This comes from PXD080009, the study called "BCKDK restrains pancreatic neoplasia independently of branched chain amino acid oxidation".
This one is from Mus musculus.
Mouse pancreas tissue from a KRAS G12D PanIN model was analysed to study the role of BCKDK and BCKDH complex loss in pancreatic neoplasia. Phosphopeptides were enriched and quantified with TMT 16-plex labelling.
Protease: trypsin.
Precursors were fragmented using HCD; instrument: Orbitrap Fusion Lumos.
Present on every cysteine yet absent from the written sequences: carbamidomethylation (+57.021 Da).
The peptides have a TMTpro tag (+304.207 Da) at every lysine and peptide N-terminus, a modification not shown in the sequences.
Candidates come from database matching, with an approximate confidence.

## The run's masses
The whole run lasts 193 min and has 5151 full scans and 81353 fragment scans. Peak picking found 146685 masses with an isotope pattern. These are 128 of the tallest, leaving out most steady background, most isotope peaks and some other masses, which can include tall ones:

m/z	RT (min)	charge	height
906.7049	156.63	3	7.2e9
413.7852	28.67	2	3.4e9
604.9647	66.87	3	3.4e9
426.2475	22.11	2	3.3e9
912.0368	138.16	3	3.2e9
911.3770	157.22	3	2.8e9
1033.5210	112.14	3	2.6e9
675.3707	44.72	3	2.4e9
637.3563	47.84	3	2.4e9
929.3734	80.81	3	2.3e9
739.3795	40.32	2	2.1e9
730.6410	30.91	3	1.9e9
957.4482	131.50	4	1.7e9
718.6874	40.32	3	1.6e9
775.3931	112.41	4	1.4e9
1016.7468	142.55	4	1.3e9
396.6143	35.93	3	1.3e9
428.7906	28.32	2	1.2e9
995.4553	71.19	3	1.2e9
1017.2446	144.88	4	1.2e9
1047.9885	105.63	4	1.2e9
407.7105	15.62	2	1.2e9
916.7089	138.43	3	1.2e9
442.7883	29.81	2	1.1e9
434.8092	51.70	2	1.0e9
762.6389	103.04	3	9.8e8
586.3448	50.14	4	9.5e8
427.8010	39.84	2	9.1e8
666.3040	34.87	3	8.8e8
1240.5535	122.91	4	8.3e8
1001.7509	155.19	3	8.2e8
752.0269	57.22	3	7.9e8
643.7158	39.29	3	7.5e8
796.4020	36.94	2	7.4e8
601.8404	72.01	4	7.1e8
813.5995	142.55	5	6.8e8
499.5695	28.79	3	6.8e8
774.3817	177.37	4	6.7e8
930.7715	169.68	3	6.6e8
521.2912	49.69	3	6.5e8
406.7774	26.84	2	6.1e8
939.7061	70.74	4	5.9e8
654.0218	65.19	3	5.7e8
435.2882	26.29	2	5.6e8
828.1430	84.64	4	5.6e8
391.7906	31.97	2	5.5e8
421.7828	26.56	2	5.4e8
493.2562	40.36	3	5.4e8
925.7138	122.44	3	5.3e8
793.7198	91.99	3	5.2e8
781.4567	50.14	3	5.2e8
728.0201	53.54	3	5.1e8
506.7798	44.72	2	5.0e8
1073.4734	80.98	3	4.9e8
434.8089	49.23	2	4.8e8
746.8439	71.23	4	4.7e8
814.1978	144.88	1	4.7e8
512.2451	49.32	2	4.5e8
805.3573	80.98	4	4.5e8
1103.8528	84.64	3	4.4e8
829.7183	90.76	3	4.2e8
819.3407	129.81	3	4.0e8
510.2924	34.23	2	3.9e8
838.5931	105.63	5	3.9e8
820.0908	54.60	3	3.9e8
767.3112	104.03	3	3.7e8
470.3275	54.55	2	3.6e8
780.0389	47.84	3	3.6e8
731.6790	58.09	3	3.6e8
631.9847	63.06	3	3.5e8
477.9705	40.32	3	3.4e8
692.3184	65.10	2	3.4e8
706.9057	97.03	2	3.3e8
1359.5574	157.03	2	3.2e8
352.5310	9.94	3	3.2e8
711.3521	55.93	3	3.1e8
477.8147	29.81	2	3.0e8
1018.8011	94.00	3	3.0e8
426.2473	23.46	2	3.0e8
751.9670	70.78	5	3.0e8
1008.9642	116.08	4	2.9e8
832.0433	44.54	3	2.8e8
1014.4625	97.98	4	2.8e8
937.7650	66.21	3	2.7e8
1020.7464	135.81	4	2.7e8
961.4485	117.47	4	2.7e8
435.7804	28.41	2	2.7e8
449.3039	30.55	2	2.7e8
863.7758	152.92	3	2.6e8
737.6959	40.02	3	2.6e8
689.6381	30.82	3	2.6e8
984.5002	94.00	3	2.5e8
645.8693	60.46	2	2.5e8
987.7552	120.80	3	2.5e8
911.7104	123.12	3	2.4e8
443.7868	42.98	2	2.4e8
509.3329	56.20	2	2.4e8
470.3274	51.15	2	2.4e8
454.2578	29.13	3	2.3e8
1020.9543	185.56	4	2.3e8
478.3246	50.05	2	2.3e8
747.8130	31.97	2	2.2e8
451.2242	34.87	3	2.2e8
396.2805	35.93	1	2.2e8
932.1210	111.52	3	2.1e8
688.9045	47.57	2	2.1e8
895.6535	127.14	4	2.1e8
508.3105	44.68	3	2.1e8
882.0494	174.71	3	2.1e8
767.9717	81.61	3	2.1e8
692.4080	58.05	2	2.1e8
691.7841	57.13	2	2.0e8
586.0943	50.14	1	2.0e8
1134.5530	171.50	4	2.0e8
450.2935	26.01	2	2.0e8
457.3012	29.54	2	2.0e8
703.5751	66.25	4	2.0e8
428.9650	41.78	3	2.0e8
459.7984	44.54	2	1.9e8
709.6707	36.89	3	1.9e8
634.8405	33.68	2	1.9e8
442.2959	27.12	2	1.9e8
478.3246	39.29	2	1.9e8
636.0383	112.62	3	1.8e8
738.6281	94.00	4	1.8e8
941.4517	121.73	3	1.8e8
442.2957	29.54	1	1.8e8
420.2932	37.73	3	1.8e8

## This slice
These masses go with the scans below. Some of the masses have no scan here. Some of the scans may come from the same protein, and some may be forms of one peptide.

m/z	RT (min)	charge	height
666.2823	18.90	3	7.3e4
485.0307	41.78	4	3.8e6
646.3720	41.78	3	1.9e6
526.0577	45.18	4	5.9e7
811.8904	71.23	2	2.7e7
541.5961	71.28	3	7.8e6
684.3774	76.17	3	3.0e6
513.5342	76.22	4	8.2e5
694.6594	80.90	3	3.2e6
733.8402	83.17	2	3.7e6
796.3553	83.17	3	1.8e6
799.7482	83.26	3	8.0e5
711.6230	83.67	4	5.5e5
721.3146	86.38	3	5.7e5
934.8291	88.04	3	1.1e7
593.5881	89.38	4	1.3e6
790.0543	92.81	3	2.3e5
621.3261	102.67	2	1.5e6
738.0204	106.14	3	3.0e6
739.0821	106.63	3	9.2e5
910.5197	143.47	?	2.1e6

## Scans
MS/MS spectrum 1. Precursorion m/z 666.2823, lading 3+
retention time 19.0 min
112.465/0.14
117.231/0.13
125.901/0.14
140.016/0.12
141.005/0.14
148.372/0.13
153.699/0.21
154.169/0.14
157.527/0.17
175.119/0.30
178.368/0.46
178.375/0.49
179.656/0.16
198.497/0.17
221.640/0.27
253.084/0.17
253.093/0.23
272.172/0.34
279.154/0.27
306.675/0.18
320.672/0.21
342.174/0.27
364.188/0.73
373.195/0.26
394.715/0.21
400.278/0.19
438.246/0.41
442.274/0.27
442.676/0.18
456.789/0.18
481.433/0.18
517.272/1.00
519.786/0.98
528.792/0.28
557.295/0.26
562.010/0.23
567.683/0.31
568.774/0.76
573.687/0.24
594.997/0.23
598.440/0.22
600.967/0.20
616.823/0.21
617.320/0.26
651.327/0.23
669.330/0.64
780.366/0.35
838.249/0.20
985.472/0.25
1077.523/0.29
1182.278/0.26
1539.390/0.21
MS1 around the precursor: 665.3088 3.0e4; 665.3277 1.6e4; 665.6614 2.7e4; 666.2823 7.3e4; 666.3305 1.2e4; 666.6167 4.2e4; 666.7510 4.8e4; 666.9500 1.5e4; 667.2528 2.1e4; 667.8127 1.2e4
Matched peaks:
mz,ion
175.119,y1
517.272,y5
442.274,b1
221.640,b1++
557.295,b2
279.154,b2++
320.672,b3-H3PO4++
364.188,b4-H3PO4++
Likeliest peptide: HDT(ph)SASTQST(ph)PASSR
How sure: 0.30
Next best: HDT(ph)SASTQS(ph)TPASSR (confidence 0.20); HDTS(ph)ASTQST(ph)PASSR (confidence 0.10); HDT(ph)SAS(ph)TQSTPASSR (confidence 0.05); other (confidence 0.35)
The fragments leave the site open.
Protein: Spectrin beta chain, non-erythrocytic 1 (Sptbn1, Q62261), if the peptide is right

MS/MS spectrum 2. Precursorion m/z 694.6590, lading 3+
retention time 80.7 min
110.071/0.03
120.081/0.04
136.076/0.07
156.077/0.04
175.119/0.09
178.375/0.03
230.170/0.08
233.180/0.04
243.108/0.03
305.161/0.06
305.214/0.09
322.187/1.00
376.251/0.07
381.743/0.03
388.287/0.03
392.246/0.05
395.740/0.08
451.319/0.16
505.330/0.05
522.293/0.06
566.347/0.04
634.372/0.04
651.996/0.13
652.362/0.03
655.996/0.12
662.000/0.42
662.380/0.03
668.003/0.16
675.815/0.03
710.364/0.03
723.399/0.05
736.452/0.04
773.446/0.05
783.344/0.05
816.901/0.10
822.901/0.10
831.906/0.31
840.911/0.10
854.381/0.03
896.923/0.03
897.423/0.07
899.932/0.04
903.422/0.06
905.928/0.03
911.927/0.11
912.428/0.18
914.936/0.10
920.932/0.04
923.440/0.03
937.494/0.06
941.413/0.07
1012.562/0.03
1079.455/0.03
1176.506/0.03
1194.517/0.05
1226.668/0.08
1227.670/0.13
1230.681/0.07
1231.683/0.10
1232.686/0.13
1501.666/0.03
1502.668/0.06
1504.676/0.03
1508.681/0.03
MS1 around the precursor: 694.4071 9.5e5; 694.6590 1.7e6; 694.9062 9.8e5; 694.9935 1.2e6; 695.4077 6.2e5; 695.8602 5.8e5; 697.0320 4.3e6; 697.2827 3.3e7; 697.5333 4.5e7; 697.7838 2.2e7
Matched peaks:
mz,ion
175.119,y1
322.187,y2
783.344,y7
854.381,y8
941.413,y9
392.246,b1
505.330,b2
634.372,b3
395.740,b4++
305.161,y2-NH3
1194.517,y12-H3PO4
675.815,y13-H3PO4++
773.446,b4-NH3
522.293,b7-H3PO4++
710.364,b11-H3PO4++
831.906,b14-H3PO4++
662.000,parent-H3PO4+++
120.081,F immonium
305.214,tag ion
Likeliest peptide: SLERPSS(ph)SASMAGDFR
How sure: 0.65
Next best: SLERPS(ph)SSASMAGDFR (confidence 0.30)
The fragments leave the site open.
Protein: Isoform 5 of Sorbin and SH3 domain-containing protein 2 (Sorbs2, Q3UTJ2-5) (or a close relative)

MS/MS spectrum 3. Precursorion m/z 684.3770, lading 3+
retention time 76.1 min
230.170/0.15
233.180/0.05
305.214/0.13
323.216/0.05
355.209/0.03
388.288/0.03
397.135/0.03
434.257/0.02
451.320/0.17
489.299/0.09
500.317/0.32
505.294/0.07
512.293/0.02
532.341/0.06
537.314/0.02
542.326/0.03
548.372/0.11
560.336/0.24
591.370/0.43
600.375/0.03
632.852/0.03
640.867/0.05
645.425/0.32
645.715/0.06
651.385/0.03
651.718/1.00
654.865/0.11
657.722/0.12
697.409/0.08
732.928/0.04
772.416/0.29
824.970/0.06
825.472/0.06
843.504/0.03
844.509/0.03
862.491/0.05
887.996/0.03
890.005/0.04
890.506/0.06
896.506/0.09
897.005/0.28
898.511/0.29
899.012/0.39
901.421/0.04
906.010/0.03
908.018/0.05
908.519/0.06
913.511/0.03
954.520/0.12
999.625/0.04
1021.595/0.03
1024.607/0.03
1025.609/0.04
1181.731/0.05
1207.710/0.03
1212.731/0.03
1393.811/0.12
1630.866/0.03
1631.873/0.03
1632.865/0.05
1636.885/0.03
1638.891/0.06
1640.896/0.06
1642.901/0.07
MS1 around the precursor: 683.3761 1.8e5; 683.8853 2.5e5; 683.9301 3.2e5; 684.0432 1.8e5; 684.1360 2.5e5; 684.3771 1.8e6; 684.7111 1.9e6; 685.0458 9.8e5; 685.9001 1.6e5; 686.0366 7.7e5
Matched peaks:
mz,ion
451.320,y1
548.372,y2
645.425,y3
323.216,y3++
999.625,y6
500.317,y6++
489.299,b2
560.336,b3
772.416,b5
1181.731,y8-H3PO4
591.370,y8-H3PO4++
1393.811,y10-H3PO4
697.409,y10-H3PO4++
732.928,y11-H3PO4++
542.326,b3-H2O
954.520,b7-H3PO4
654.865,b10-H3PO4++
532.341,a3
651.718,parent-H3PO4+++
355.209,internal PTR
305.214,tag ion
Likeliest peptide: PSAPDLS(ph)PTRPPK
How sure: 0.99
Next best: -
Protein: Isoform 5 of Sorbin and SH3 domain-containing protein 2 (Sorbs2, Q3UTJ2-5)

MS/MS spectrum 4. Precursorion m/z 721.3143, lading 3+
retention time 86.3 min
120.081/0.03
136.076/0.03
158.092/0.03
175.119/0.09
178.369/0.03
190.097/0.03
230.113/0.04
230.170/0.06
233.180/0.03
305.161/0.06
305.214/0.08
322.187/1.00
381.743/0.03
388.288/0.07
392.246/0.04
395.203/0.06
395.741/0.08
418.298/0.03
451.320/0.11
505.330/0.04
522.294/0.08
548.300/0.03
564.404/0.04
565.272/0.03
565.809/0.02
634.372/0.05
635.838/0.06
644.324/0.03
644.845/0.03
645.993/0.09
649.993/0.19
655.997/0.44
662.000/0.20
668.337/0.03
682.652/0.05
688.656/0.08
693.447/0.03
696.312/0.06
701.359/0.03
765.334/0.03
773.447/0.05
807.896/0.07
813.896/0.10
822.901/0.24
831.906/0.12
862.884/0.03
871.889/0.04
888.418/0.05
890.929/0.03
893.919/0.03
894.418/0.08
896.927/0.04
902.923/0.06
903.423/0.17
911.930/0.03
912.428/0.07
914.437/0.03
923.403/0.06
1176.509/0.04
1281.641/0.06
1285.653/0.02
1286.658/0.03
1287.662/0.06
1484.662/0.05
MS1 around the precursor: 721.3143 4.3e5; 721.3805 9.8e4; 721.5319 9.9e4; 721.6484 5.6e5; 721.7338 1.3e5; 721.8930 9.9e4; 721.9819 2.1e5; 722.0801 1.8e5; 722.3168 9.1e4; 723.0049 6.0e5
Matched peaks:
mz,ion
175.119,y1
322.187,y2
565.272,y5
696.312,y6
392.246,b1
505.330,b2
634.372,b3
395.741,b4++
158.092,y1-NH3
305.161,y2-NH3
765.334,y7-H3PO4
923.403,y9-H3PO4
773.447,b4-NH3
522.294,b7-H3PO4++
565.809,b8-H3PO4++
871.889,b14-H3PO4++
688.656,parent-H3PO4+++
120.081,F immonium
305.214,tag ion
Likeliest peptide: SLERPSS(ph)SAS(ph)MAGDFR
How sure: 0.65
Next best: SLERPS(ph)SSAS(ph)MAGDFR (confidence 0.30)
The fragments leave the site open.
Protein: Isoform 5 of Sorbin and SH3 domain-containing protein 2 (Sorbs2, Q3UTJ2-5) (or a close relative)

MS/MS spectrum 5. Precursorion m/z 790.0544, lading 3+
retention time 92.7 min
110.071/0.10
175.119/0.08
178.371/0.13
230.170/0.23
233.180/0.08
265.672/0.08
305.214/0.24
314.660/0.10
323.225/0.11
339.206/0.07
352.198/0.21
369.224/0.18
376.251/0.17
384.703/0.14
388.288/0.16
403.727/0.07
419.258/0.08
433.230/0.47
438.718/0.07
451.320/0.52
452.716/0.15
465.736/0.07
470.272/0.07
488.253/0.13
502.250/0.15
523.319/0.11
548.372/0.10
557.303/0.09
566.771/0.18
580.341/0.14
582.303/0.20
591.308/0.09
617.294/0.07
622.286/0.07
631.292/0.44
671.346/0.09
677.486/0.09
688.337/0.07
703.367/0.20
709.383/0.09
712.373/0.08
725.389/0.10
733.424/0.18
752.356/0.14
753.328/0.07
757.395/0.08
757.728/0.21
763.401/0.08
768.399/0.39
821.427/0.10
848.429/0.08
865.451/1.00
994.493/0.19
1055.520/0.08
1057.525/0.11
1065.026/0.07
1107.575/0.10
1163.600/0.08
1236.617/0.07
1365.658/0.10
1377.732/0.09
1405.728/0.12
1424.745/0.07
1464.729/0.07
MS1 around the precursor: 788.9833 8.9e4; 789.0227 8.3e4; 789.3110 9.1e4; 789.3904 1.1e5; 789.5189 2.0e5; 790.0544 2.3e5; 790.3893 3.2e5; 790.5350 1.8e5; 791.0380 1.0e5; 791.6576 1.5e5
Matched peaks:
mz,ion
175.119,y1
369.224,y3
470.272,y4
557.303,y5
671.346,y6
768.399,y7
384.703,y7++
865.451,y8
433.230,y8++
994.493,y9
1107.575,y10
1236.617,y11
1365.658,y12
1464.729,y13
314.660,b2++
452.716,b4++
502.250,b5++
566.771,b6++
631.292,b7++
752.356,b9++
352.198,y3-NH3
848.429,y8-NH3
265.672,b2-H3PO4++
339.206,b3-H3PO4++
403.727,b4-H3PO4++
1163.600,b7-H3PO4
582.303,b7-H3PO4++
622.286,b7-H2O++
1405.728,b9-H3PO4
703.367,b9-H3PO4++
757.395,parent-H3PO4+++
305.214,tag ion
Likeliest peptide: RS(ph)FEVEEIEPPNSTPPR
How sure: 0.99
Next best: -
Protein: Septin-9 (Septin9, Q80UG5)

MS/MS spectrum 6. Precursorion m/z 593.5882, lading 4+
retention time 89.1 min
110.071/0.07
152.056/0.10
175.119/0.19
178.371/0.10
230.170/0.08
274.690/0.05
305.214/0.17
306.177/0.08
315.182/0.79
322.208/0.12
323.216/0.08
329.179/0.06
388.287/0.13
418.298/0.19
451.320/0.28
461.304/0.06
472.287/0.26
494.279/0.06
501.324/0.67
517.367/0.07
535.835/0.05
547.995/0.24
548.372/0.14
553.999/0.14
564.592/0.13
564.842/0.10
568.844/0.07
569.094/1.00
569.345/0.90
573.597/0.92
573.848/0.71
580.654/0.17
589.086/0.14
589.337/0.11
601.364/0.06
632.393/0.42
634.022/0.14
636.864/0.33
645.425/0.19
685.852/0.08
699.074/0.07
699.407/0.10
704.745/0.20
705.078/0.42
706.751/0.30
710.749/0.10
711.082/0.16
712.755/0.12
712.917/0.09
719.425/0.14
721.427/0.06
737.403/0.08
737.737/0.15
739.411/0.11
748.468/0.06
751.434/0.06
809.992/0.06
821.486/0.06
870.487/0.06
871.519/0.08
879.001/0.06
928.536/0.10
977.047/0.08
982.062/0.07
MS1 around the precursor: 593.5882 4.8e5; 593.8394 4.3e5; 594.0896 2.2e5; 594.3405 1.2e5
Matched peaks:
mz,ion
175.119,y1
472.287,y4
501.324,y6++
580.654,y12+++
418.298,b1
517.367,b2
632.393,b3
719.425,b4
685.852,b9++
634.022,b11+++
535.835,y7-H3PO4++
721.427,y10-H3PO4++
821.486,y12-H3PO4++
879.001,y13-H3PO4++
928.536,y14-H3PO4++
636.864,b9-H3PO4++
569.094,parent-H3PO4++++
589.086,parent-H2O++++
589.337,parent-NH3++++
329.179,internal LSQ
305.214,tag ion
569.345,parent-H3PO4++++ isotope
Likeliest peptide: LVDSLSQRS(ph)PKPSLR
How sure: 0.95
Next best: -
Protein: Septin-9 (Septin9, Q80UG5)

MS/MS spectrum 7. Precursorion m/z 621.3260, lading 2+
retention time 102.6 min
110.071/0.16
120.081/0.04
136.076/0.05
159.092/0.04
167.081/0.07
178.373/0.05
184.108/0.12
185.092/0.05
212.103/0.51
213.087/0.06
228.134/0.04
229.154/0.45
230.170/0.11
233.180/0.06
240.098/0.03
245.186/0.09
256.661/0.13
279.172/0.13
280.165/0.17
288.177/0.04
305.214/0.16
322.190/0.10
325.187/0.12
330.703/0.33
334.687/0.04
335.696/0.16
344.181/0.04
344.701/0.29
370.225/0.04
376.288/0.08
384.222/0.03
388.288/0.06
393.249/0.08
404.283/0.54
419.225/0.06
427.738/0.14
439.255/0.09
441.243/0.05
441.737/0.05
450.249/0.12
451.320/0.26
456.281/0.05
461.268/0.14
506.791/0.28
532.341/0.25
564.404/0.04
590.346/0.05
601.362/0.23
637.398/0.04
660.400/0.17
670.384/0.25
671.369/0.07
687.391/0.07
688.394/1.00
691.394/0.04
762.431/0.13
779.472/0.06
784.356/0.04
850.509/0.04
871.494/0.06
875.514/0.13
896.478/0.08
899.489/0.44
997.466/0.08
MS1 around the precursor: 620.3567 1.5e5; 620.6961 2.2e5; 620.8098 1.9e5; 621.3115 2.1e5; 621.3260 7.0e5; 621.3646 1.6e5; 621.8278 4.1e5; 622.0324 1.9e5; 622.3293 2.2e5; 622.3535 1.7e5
Matched peaks:
mz,ion
245.186,y2
456.281,y4
404.283,b1
532.341,b2
997.466,b6
439.255,y4-NH3
601.362,b3-H3PO4
688.394,b4-H3PO4
899.489,b6-H3PO4
376.288,a1
325.187,internal PNL
305.214,tag ion
Likeliest peptide: VQS(ph)SPNLL
How sure: 0.50
Next best: VQSS(ph)PNLL (confidence 0.45)
The fragments leave the site open.
Protein: Isoform 5 of Sorbin and SH3 domain-containing protein 2 (Sorbs2, Q3UTJ2-5) (or a close relative)

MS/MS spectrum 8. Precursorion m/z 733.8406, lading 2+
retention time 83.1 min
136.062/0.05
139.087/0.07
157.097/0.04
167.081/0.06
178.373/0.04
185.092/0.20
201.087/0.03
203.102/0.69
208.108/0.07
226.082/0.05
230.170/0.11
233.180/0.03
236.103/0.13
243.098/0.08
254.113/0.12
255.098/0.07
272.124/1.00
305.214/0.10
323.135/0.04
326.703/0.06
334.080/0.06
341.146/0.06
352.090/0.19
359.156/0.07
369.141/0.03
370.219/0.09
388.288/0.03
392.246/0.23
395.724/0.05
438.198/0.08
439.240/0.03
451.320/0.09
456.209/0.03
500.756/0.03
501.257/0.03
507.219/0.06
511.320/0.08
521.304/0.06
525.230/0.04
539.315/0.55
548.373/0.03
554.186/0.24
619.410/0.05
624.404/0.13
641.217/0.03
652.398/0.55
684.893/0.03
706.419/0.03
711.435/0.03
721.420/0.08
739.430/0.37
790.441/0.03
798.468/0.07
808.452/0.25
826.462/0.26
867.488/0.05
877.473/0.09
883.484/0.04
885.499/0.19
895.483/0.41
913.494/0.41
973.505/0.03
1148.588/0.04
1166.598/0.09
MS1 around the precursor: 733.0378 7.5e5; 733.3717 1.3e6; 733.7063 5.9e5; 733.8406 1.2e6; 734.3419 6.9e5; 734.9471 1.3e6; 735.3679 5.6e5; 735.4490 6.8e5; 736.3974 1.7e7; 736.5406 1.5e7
Matched peaks:
mz,ion
203.102,y2
554.186,y5
641.217,y6
392.246,b1
539.315,b2
652.398,b3
739.430,b4
826.462,b5
913.494,b6
185.092,y2-H2O
272.124,y3-H3PO4
352.090,y3-H2O
359.156,y4-H3PO4
456.209,y5-H3PO4
521.304,b2-H2O
721.420,b4-H2O
808.452,b5-H2O
895.483,b6-H2O
1166.598,b9-H3PO4
511.320,a2
624.404,a3
711.435,a4
798.468,a5
885.499,a6
305.214,tag ion
Likeliest peptide: SFISSSPSS(ph)PS
How sure: 0.98
Next best: -
Protein: Isoform 5 of Sorbin and SH3 domain-containing protein 2 (Sorbs2, Q3UTJ2-5) (or a close relative)

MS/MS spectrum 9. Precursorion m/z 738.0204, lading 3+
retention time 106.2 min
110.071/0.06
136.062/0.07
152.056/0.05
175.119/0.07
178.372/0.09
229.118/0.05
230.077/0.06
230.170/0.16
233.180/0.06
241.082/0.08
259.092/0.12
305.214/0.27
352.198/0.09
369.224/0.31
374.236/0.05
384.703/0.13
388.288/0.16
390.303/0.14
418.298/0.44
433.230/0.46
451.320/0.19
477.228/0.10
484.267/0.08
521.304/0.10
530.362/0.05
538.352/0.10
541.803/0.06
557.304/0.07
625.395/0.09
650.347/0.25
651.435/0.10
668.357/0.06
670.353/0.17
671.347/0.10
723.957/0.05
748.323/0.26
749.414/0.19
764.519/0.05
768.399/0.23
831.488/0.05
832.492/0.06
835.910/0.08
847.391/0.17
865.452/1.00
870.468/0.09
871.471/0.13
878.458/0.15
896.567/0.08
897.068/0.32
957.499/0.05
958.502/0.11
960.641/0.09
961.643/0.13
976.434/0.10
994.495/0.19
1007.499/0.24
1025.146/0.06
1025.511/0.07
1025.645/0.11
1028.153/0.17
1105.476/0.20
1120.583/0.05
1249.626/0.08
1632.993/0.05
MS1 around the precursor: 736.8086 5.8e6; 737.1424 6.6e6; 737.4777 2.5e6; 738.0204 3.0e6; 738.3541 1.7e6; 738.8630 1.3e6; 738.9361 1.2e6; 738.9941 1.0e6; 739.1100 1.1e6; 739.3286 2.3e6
Compared with scan 5, the neutral mass is about 156.10 Da lighter. Recurring here: scan 5's y3, y5, y6, y7, y7++, y8, y8++ and y9.
Matched peaks:
mz,ion
175.119,y1
369.224,y3
557.304,y5
671.347,y6
768.399,y7
384.703,y7++
865.452,y8
433.230,y8++
994.495,y9
748.323,b3
847.391,b4
976.434,b5
1105.476,b6
352.198,y3-NH3
521.304,b2-H3PO4
650.347,b3-H3PO4
749.414,b4-H3PO4
878.458,b5-H3PO4
1007.499,b6-H3PO4
1120.583,b7-H3PO4
1249.626,b8-H3PO4
229.118,internal EV
241.082,internal EE-H2O
259.092,internal EE
305.214,tag ion
Likeliest peptide: S(ph)FEVEEIEPPNSTPPR
How sure: 0.99
Next best: -
Protein: Septin-9 (Septin9, Q80UG5)

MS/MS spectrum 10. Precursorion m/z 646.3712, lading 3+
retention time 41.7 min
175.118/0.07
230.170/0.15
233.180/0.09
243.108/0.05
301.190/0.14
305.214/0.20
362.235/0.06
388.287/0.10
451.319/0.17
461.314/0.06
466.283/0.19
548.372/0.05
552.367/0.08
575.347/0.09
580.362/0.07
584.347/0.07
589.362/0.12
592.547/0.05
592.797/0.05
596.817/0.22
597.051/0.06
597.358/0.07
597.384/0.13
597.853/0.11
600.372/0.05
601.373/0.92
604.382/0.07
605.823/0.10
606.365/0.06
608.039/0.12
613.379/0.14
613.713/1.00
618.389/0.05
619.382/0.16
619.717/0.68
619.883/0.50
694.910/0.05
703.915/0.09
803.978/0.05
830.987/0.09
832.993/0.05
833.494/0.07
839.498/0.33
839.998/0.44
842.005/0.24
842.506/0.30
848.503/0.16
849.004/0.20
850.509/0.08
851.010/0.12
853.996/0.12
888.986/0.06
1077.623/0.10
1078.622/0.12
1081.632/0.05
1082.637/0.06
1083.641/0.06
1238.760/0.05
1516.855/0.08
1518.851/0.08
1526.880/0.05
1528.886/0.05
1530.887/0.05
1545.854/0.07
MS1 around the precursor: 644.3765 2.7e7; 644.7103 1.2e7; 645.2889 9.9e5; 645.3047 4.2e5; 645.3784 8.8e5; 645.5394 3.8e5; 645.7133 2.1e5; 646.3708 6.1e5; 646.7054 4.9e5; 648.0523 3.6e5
Matched peaks:
mz,ion
451.319,y1
580.362,y2
1238.760,y5
619.883,y5++
461.314,b1
601.373,b3-H3PO4
301.190,b3-H3PO4++
694.910,b7-H3PO4++
613.713,parent-H3PO4+++
305.214,tag ion
Likeliest peptide: RGT(ph)PEKEK
How sure: 0.95
Next best: -
Protein: Isoform 5 of Sorbin and SH3 domain-containing protein 2 (Sorbs2, Q3UTJ2-5) (or a close relative)

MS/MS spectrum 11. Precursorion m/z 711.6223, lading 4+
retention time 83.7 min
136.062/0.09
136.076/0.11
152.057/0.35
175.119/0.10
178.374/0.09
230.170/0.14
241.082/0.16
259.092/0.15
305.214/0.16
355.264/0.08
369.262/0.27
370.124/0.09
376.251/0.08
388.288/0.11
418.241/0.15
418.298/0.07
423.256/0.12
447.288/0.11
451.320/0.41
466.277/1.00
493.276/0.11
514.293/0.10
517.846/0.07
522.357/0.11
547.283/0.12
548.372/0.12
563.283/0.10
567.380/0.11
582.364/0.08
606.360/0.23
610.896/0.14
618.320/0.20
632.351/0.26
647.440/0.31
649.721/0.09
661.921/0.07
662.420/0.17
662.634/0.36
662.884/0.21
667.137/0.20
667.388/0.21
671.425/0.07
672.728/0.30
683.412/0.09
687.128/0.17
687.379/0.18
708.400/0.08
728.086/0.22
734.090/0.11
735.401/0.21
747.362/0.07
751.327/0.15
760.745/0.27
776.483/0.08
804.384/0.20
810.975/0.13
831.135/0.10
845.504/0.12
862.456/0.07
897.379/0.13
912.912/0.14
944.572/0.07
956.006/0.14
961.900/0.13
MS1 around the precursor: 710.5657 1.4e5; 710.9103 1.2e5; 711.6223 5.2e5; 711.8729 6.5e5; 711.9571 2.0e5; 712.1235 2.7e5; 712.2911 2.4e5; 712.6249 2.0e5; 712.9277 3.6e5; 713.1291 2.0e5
Matched peaks:
mz,ion
175.119,y1
466.277,y4
369.262,b1++
517.846,b4++
567.380,b5++
610.896,b6++
810.975,b10++
649.721,b13+++
632.351,y6-H3PO4
563.283,y10-H3PO4++
687.128,parent-H3PO4++++
305.214,tag ion
687.379,parent-H3PO4++++ isotope
Likeliest peptide: KPLSVSPSTDGLRS(ph)PS(ph)PPPR
How sure: 0.90
Next best: -
Protein: Isoform 5 of Sorbin and SH3 domain-containing protein 2 (Sorbs2, Q3UTJ2-5) (or a close relative)

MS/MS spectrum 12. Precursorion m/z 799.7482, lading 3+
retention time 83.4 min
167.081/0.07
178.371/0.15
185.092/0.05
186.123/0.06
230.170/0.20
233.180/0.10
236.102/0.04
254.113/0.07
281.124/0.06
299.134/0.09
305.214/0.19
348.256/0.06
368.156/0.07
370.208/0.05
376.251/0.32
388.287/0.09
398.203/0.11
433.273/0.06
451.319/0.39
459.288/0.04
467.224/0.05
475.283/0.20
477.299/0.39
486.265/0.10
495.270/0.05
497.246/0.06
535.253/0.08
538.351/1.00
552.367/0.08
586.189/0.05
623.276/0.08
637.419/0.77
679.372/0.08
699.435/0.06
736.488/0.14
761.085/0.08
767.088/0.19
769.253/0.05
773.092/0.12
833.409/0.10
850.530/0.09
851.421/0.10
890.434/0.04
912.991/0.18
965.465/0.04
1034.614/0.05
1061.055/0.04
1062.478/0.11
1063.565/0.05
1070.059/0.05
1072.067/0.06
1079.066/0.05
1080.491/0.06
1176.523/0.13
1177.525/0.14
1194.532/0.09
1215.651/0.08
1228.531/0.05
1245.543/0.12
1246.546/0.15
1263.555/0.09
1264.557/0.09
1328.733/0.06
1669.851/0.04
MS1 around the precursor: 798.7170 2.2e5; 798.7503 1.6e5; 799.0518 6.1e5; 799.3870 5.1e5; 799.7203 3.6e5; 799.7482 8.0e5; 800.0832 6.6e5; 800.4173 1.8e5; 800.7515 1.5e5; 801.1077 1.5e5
Matched peaks:
mz,ion
451.319,y1
552.367,y2
699.435,y3
1215.651,y9
1328.733,y10
912.991,y15++
535.253,b7++
475.283,b2-H3PO4
486.265,b7-H3PO4++
767.088,parent-H3PO4+++
305.214,tag ion
Likeliest peptide: TS(ph)PGRADLPGSSSTFTK
How sure: 0.85
Next best: T(ph)SPGRADLPGSSSTFTK (confidence 0.05)
The fragments leave the site open.
Protein: Isoform 5 of Sorbin and SH3 domain-containing protein 2 (Sorbs2, Q3UTJ2-5) (or a close relative)

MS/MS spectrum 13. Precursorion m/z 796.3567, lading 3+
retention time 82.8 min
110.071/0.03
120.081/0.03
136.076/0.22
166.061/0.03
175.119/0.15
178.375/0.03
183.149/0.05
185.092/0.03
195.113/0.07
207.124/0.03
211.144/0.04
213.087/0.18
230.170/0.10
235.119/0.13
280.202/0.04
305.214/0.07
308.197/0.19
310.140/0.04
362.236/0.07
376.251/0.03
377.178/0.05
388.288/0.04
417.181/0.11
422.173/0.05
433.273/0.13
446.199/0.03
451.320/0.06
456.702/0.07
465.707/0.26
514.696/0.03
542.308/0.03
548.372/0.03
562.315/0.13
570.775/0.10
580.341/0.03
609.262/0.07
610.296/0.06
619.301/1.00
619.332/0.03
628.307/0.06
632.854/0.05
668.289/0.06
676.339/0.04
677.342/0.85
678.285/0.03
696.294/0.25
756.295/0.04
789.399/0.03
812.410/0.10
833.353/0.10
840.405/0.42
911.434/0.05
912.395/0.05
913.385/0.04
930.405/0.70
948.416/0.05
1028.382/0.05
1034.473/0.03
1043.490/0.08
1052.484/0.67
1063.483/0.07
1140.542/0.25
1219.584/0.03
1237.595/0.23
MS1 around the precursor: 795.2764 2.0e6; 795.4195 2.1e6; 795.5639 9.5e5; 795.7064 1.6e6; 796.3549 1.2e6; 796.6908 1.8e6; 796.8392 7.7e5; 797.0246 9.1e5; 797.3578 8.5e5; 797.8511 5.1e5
Matched peaks:
mz,ion
175.119,y1
377.178,y3
1028.382,y8
514.696,y8++
668.289,y11++
362.236,b1
433.273,b2
562.315,b3
677.342,b4
840.405,b5
1052.484,b7
446.199,y4-H3PO4
609.262,y5-H3PO4
696.294,y6-H3PO4
833.353,y7-H3PO4
417.181,y7-H3PO4++
930.405,y8-H3PO4
465.707,y8-H3PO4++
1043.490,y9-H3PO4
1140.542,y10-H3PO4
570.775,y10-H3PO4++
1237.595,y11-H3PO4
619.301,y11-H3PO4++
1034.473,b7-H2O
812.410,a5
183.149,internal PL-CO
185.092,internal PD-CO
195.113,internal PP
207.124,internal PH-CO
211.144,internal PL
213.087,internal PD
235.119,internal PH
308.197,internal PPL
310.140,internal PDP
542.308,internal PPLPH
110.071,H immonium
136.076,Y immonium
305.214,tag ion
Likeliest peptide: GAEDYPDPPLPHSYS(ph)SDR
How sure: 0.90
Next best: GAEDYPDPPLPHSYSS(ph)DR (confidence 0.05)
The fragments leave the site open.
Protein: Isoform 5 of Sorbin and SH3 domain-containing protein 2 (Sorbs2, Q3UTJ2-5) (or a close relative)

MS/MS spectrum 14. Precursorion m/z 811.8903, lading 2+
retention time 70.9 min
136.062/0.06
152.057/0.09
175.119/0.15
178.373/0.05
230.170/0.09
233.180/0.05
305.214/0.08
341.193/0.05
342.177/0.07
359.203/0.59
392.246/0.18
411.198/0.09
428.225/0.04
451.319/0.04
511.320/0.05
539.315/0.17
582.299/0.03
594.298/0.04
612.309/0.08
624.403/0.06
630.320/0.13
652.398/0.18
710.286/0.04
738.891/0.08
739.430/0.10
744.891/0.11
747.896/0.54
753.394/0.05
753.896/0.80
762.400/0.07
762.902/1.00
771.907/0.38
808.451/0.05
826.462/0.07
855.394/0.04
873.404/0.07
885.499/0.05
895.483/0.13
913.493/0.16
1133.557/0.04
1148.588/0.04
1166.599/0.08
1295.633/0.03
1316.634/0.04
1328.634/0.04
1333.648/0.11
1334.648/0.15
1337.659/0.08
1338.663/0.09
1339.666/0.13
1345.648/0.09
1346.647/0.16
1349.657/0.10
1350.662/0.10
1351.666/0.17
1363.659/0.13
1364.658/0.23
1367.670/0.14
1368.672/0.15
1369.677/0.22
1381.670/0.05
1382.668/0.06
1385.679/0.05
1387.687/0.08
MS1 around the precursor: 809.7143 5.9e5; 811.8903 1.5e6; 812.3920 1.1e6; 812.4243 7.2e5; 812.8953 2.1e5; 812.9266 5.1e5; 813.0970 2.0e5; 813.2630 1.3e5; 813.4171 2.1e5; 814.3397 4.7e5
Against scan 8, this peptide measures about 156.10 Da heavier. The peaks in common include scan 8's b1, b2, b3, b4, b5 and b6. Shifted by that mass: scan 8's y2 to 359.203 (y3 here), y5 to 710.286 (y6 here).
Matched peaks:
mz,ion
175.119,y1
359.203,y3
710.286,y6
392.246,b1
539.315,b2
652.398,b3
739.430,b4
826.462,b5
913.493,b6
341.193,y3-H2O
342.177,y3-NH3
428.225,y4-H3PO4
612.309,y6-H3PO4
873.404,y9-H3PO4
1133.557,y11-H3PO4
808.451,b5-H2O
895.483,b6-H2O
1166.599,b9-H3PO4
511.320,a2
624.403,a3
885.499,a6
762.902,parent-H3PO4++
305.214,tag ion
Likeliest peptide: SFISSSPSS(ph)PSR
How sure: 0.98
Next best: -
Protein: Isoform 5 of Sorbin and SH3 domain-containing protein 2 (Sorbs2, Q3UTJ2-5) (or a close relative)

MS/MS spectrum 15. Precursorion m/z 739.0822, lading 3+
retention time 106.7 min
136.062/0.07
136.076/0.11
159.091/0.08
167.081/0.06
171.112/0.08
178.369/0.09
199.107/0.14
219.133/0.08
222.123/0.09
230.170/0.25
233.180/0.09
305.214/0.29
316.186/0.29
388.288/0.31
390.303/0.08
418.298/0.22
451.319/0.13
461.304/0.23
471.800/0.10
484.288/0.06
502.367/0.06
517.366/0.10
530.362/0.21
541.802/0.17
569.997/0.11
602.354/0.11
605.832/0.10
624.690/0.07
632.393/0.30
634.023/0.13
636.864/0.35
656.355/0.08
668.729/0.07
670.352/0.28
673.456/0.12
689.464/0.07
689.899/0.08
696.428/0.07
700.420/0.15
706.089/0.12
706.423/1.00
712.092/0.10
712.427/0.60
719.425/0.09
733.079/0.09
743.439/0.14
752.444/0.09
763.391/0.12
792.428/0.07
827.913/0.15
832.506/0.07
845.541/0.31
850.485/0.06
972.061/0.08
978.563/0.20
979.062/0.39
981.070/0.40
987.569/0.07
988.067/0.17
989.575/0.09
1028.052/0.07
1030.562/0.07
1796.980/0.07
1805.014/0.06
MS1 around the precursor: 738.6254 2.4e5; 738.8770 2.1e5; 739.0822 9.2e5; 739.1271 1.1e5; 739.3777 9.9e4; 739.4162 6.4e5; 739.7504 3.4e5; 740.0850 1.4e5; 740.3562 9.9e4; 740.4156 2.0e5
Compared with scan 6, the neutral mass is about 156.10 Da lighter. The peaks in common include scan 6's b1, b2, b3 and b4. Shifted by that mass: that scan's y4 to 316.186 (y3 here).
Matched peaks:
mz,ion
219.133,y2
316.186,y3
845.541,y5
792.428,y11++
418.298,b1
517.366,b2
632.393,b3
719.425,b4
832.506,b5
602.354,b8++
743.439,y11-H3PO4++
850.485,y13-H3PO4++
636.864,b9-H3PO4++
390.303,a1
706.423,parent-H3PO4+++
733.079,parent-H2O+++
305.214,tag ion
Likeliest peptide: LVDSLSQRS(ph)PKPSL
How sure: 0.98
Next best: -
Protein: Septin-9 (Septin9, Q80UG5)

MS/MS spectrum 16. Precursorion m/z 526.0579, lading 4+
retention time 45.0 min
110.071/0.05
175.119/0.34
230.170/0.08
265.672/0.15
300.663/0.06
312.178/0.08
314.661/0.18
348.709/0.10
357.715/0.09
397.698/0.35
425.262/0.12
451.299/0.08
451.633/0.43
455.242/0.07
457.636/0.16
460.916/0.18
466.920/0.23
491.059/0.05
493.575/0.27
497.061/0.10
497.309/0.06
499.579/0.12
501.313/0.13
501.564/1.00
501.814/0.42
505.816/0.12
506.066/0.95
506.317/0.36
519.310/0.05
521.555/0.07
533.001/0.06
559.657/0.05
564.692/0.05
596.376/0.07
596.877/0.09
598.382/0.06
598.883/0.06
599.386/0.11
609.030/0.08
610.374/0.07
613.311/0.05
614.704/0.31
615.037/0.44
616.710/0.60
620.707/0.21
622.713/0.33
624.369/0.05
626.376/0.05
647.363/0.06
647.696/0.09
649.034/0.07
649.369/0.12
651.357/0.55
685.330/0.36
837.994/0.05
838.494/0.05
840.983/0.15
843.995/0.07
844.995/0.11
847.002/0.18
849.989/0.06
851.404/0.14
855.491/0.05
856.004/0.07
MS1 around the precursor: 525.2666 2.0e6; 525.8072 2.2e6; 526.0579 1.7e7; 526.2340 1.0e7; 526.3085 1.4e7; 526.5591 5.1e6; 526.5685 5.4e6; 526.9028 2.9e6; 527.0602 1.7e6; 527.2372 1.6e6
Matched peaks: nothing assigned
Likeliest peptide: unassigned

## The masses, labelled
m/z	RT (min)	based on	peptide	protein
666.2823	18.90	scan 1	HDT(ph)SASTQST(ph)PASSR (only a guess)	Sptbn1, if the peptide is right
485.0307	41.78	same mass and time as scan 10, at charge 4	RGT(ph)PEKEK	Sorbs2 (or a close relative)
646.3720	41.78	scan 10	RGT(ph)PEKEK	Sorbs2 (or a close relative)
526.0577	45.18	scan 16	unassigned	-
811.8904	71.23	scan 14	SFISSSPSS(ph)PSR	Sorbs2 (or a close relative)
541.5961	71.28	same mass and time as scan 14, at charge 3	SFISSSPSS(ph)PSR	Sorbs2 (or a close relative)
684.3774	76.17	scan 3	PSAPDLS(ph)PTRPPK	Sorbs2
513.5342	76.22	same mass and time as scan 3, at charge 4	PSAPDLS(ph)PTRPPK	Sorbs2
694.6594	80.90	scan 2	SLERPSS(ph)SASMAGDFR (site uncertain)	Sorbs2 (or a close relative)
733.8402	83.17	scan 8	SFISSSPSS(ph)PS	Sorbs2 (or a close relative)
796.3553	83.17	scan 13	GAEDYPDPPLPHSYS(ph)SDR (site uncertain)	Sorbs2 (or a close relative)
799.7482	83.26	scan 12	TS(ph)PGRADLPGSSSTFTK (site uncertain)	Sorbs2 (or a close relative)
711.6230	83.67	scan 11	KPLSVSPSTDGLRS(ph)PS(ph)PPPR	Sorbs2 (or a close relative)
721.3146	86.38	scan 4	SLERPSS(ph)SAS(ph)MAGDFR (site uncertain)	Sorbs2 (or a close relative)
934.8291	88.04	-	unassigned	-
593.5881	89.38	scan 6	LVDSLSQRS(ph)PKPSLR	Septin9
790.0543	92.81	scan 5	RS(ph)FEVEEIEPPNSTPPR	Septin9
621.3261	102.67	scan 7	VQS(ph)SPNLL (site uncertain)	Sorbs2 (or a close relative)
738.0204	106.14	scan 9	S(ph)FEVEEIEPPNSTPPR	Septin9
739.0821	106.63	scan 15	LVDSLSQRS(ph)PKPSL	Septin9
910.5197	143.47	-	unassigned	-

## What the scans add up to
- Scans 2, 3, 4, 7, 8, 10, 11, 12, 13 and 14: 9 peptides of Isoform 5 of Sorbin and SH3 domain-containing protein 2 (Sorbs2, Q3UTJ2-5). These scans cover residues 25-32, 317-336, 344-356, 383-398, 421-449, 475-482 and 620-637 of its 707 residues. 8 of the peptides could also come from a close relative.
- Scans 5, 6, 9 and 15: 4 peptides of Septin-9 (Septin9, Q80UG5). These scans cover residues 29-45 and 77-91 of its 583 residues.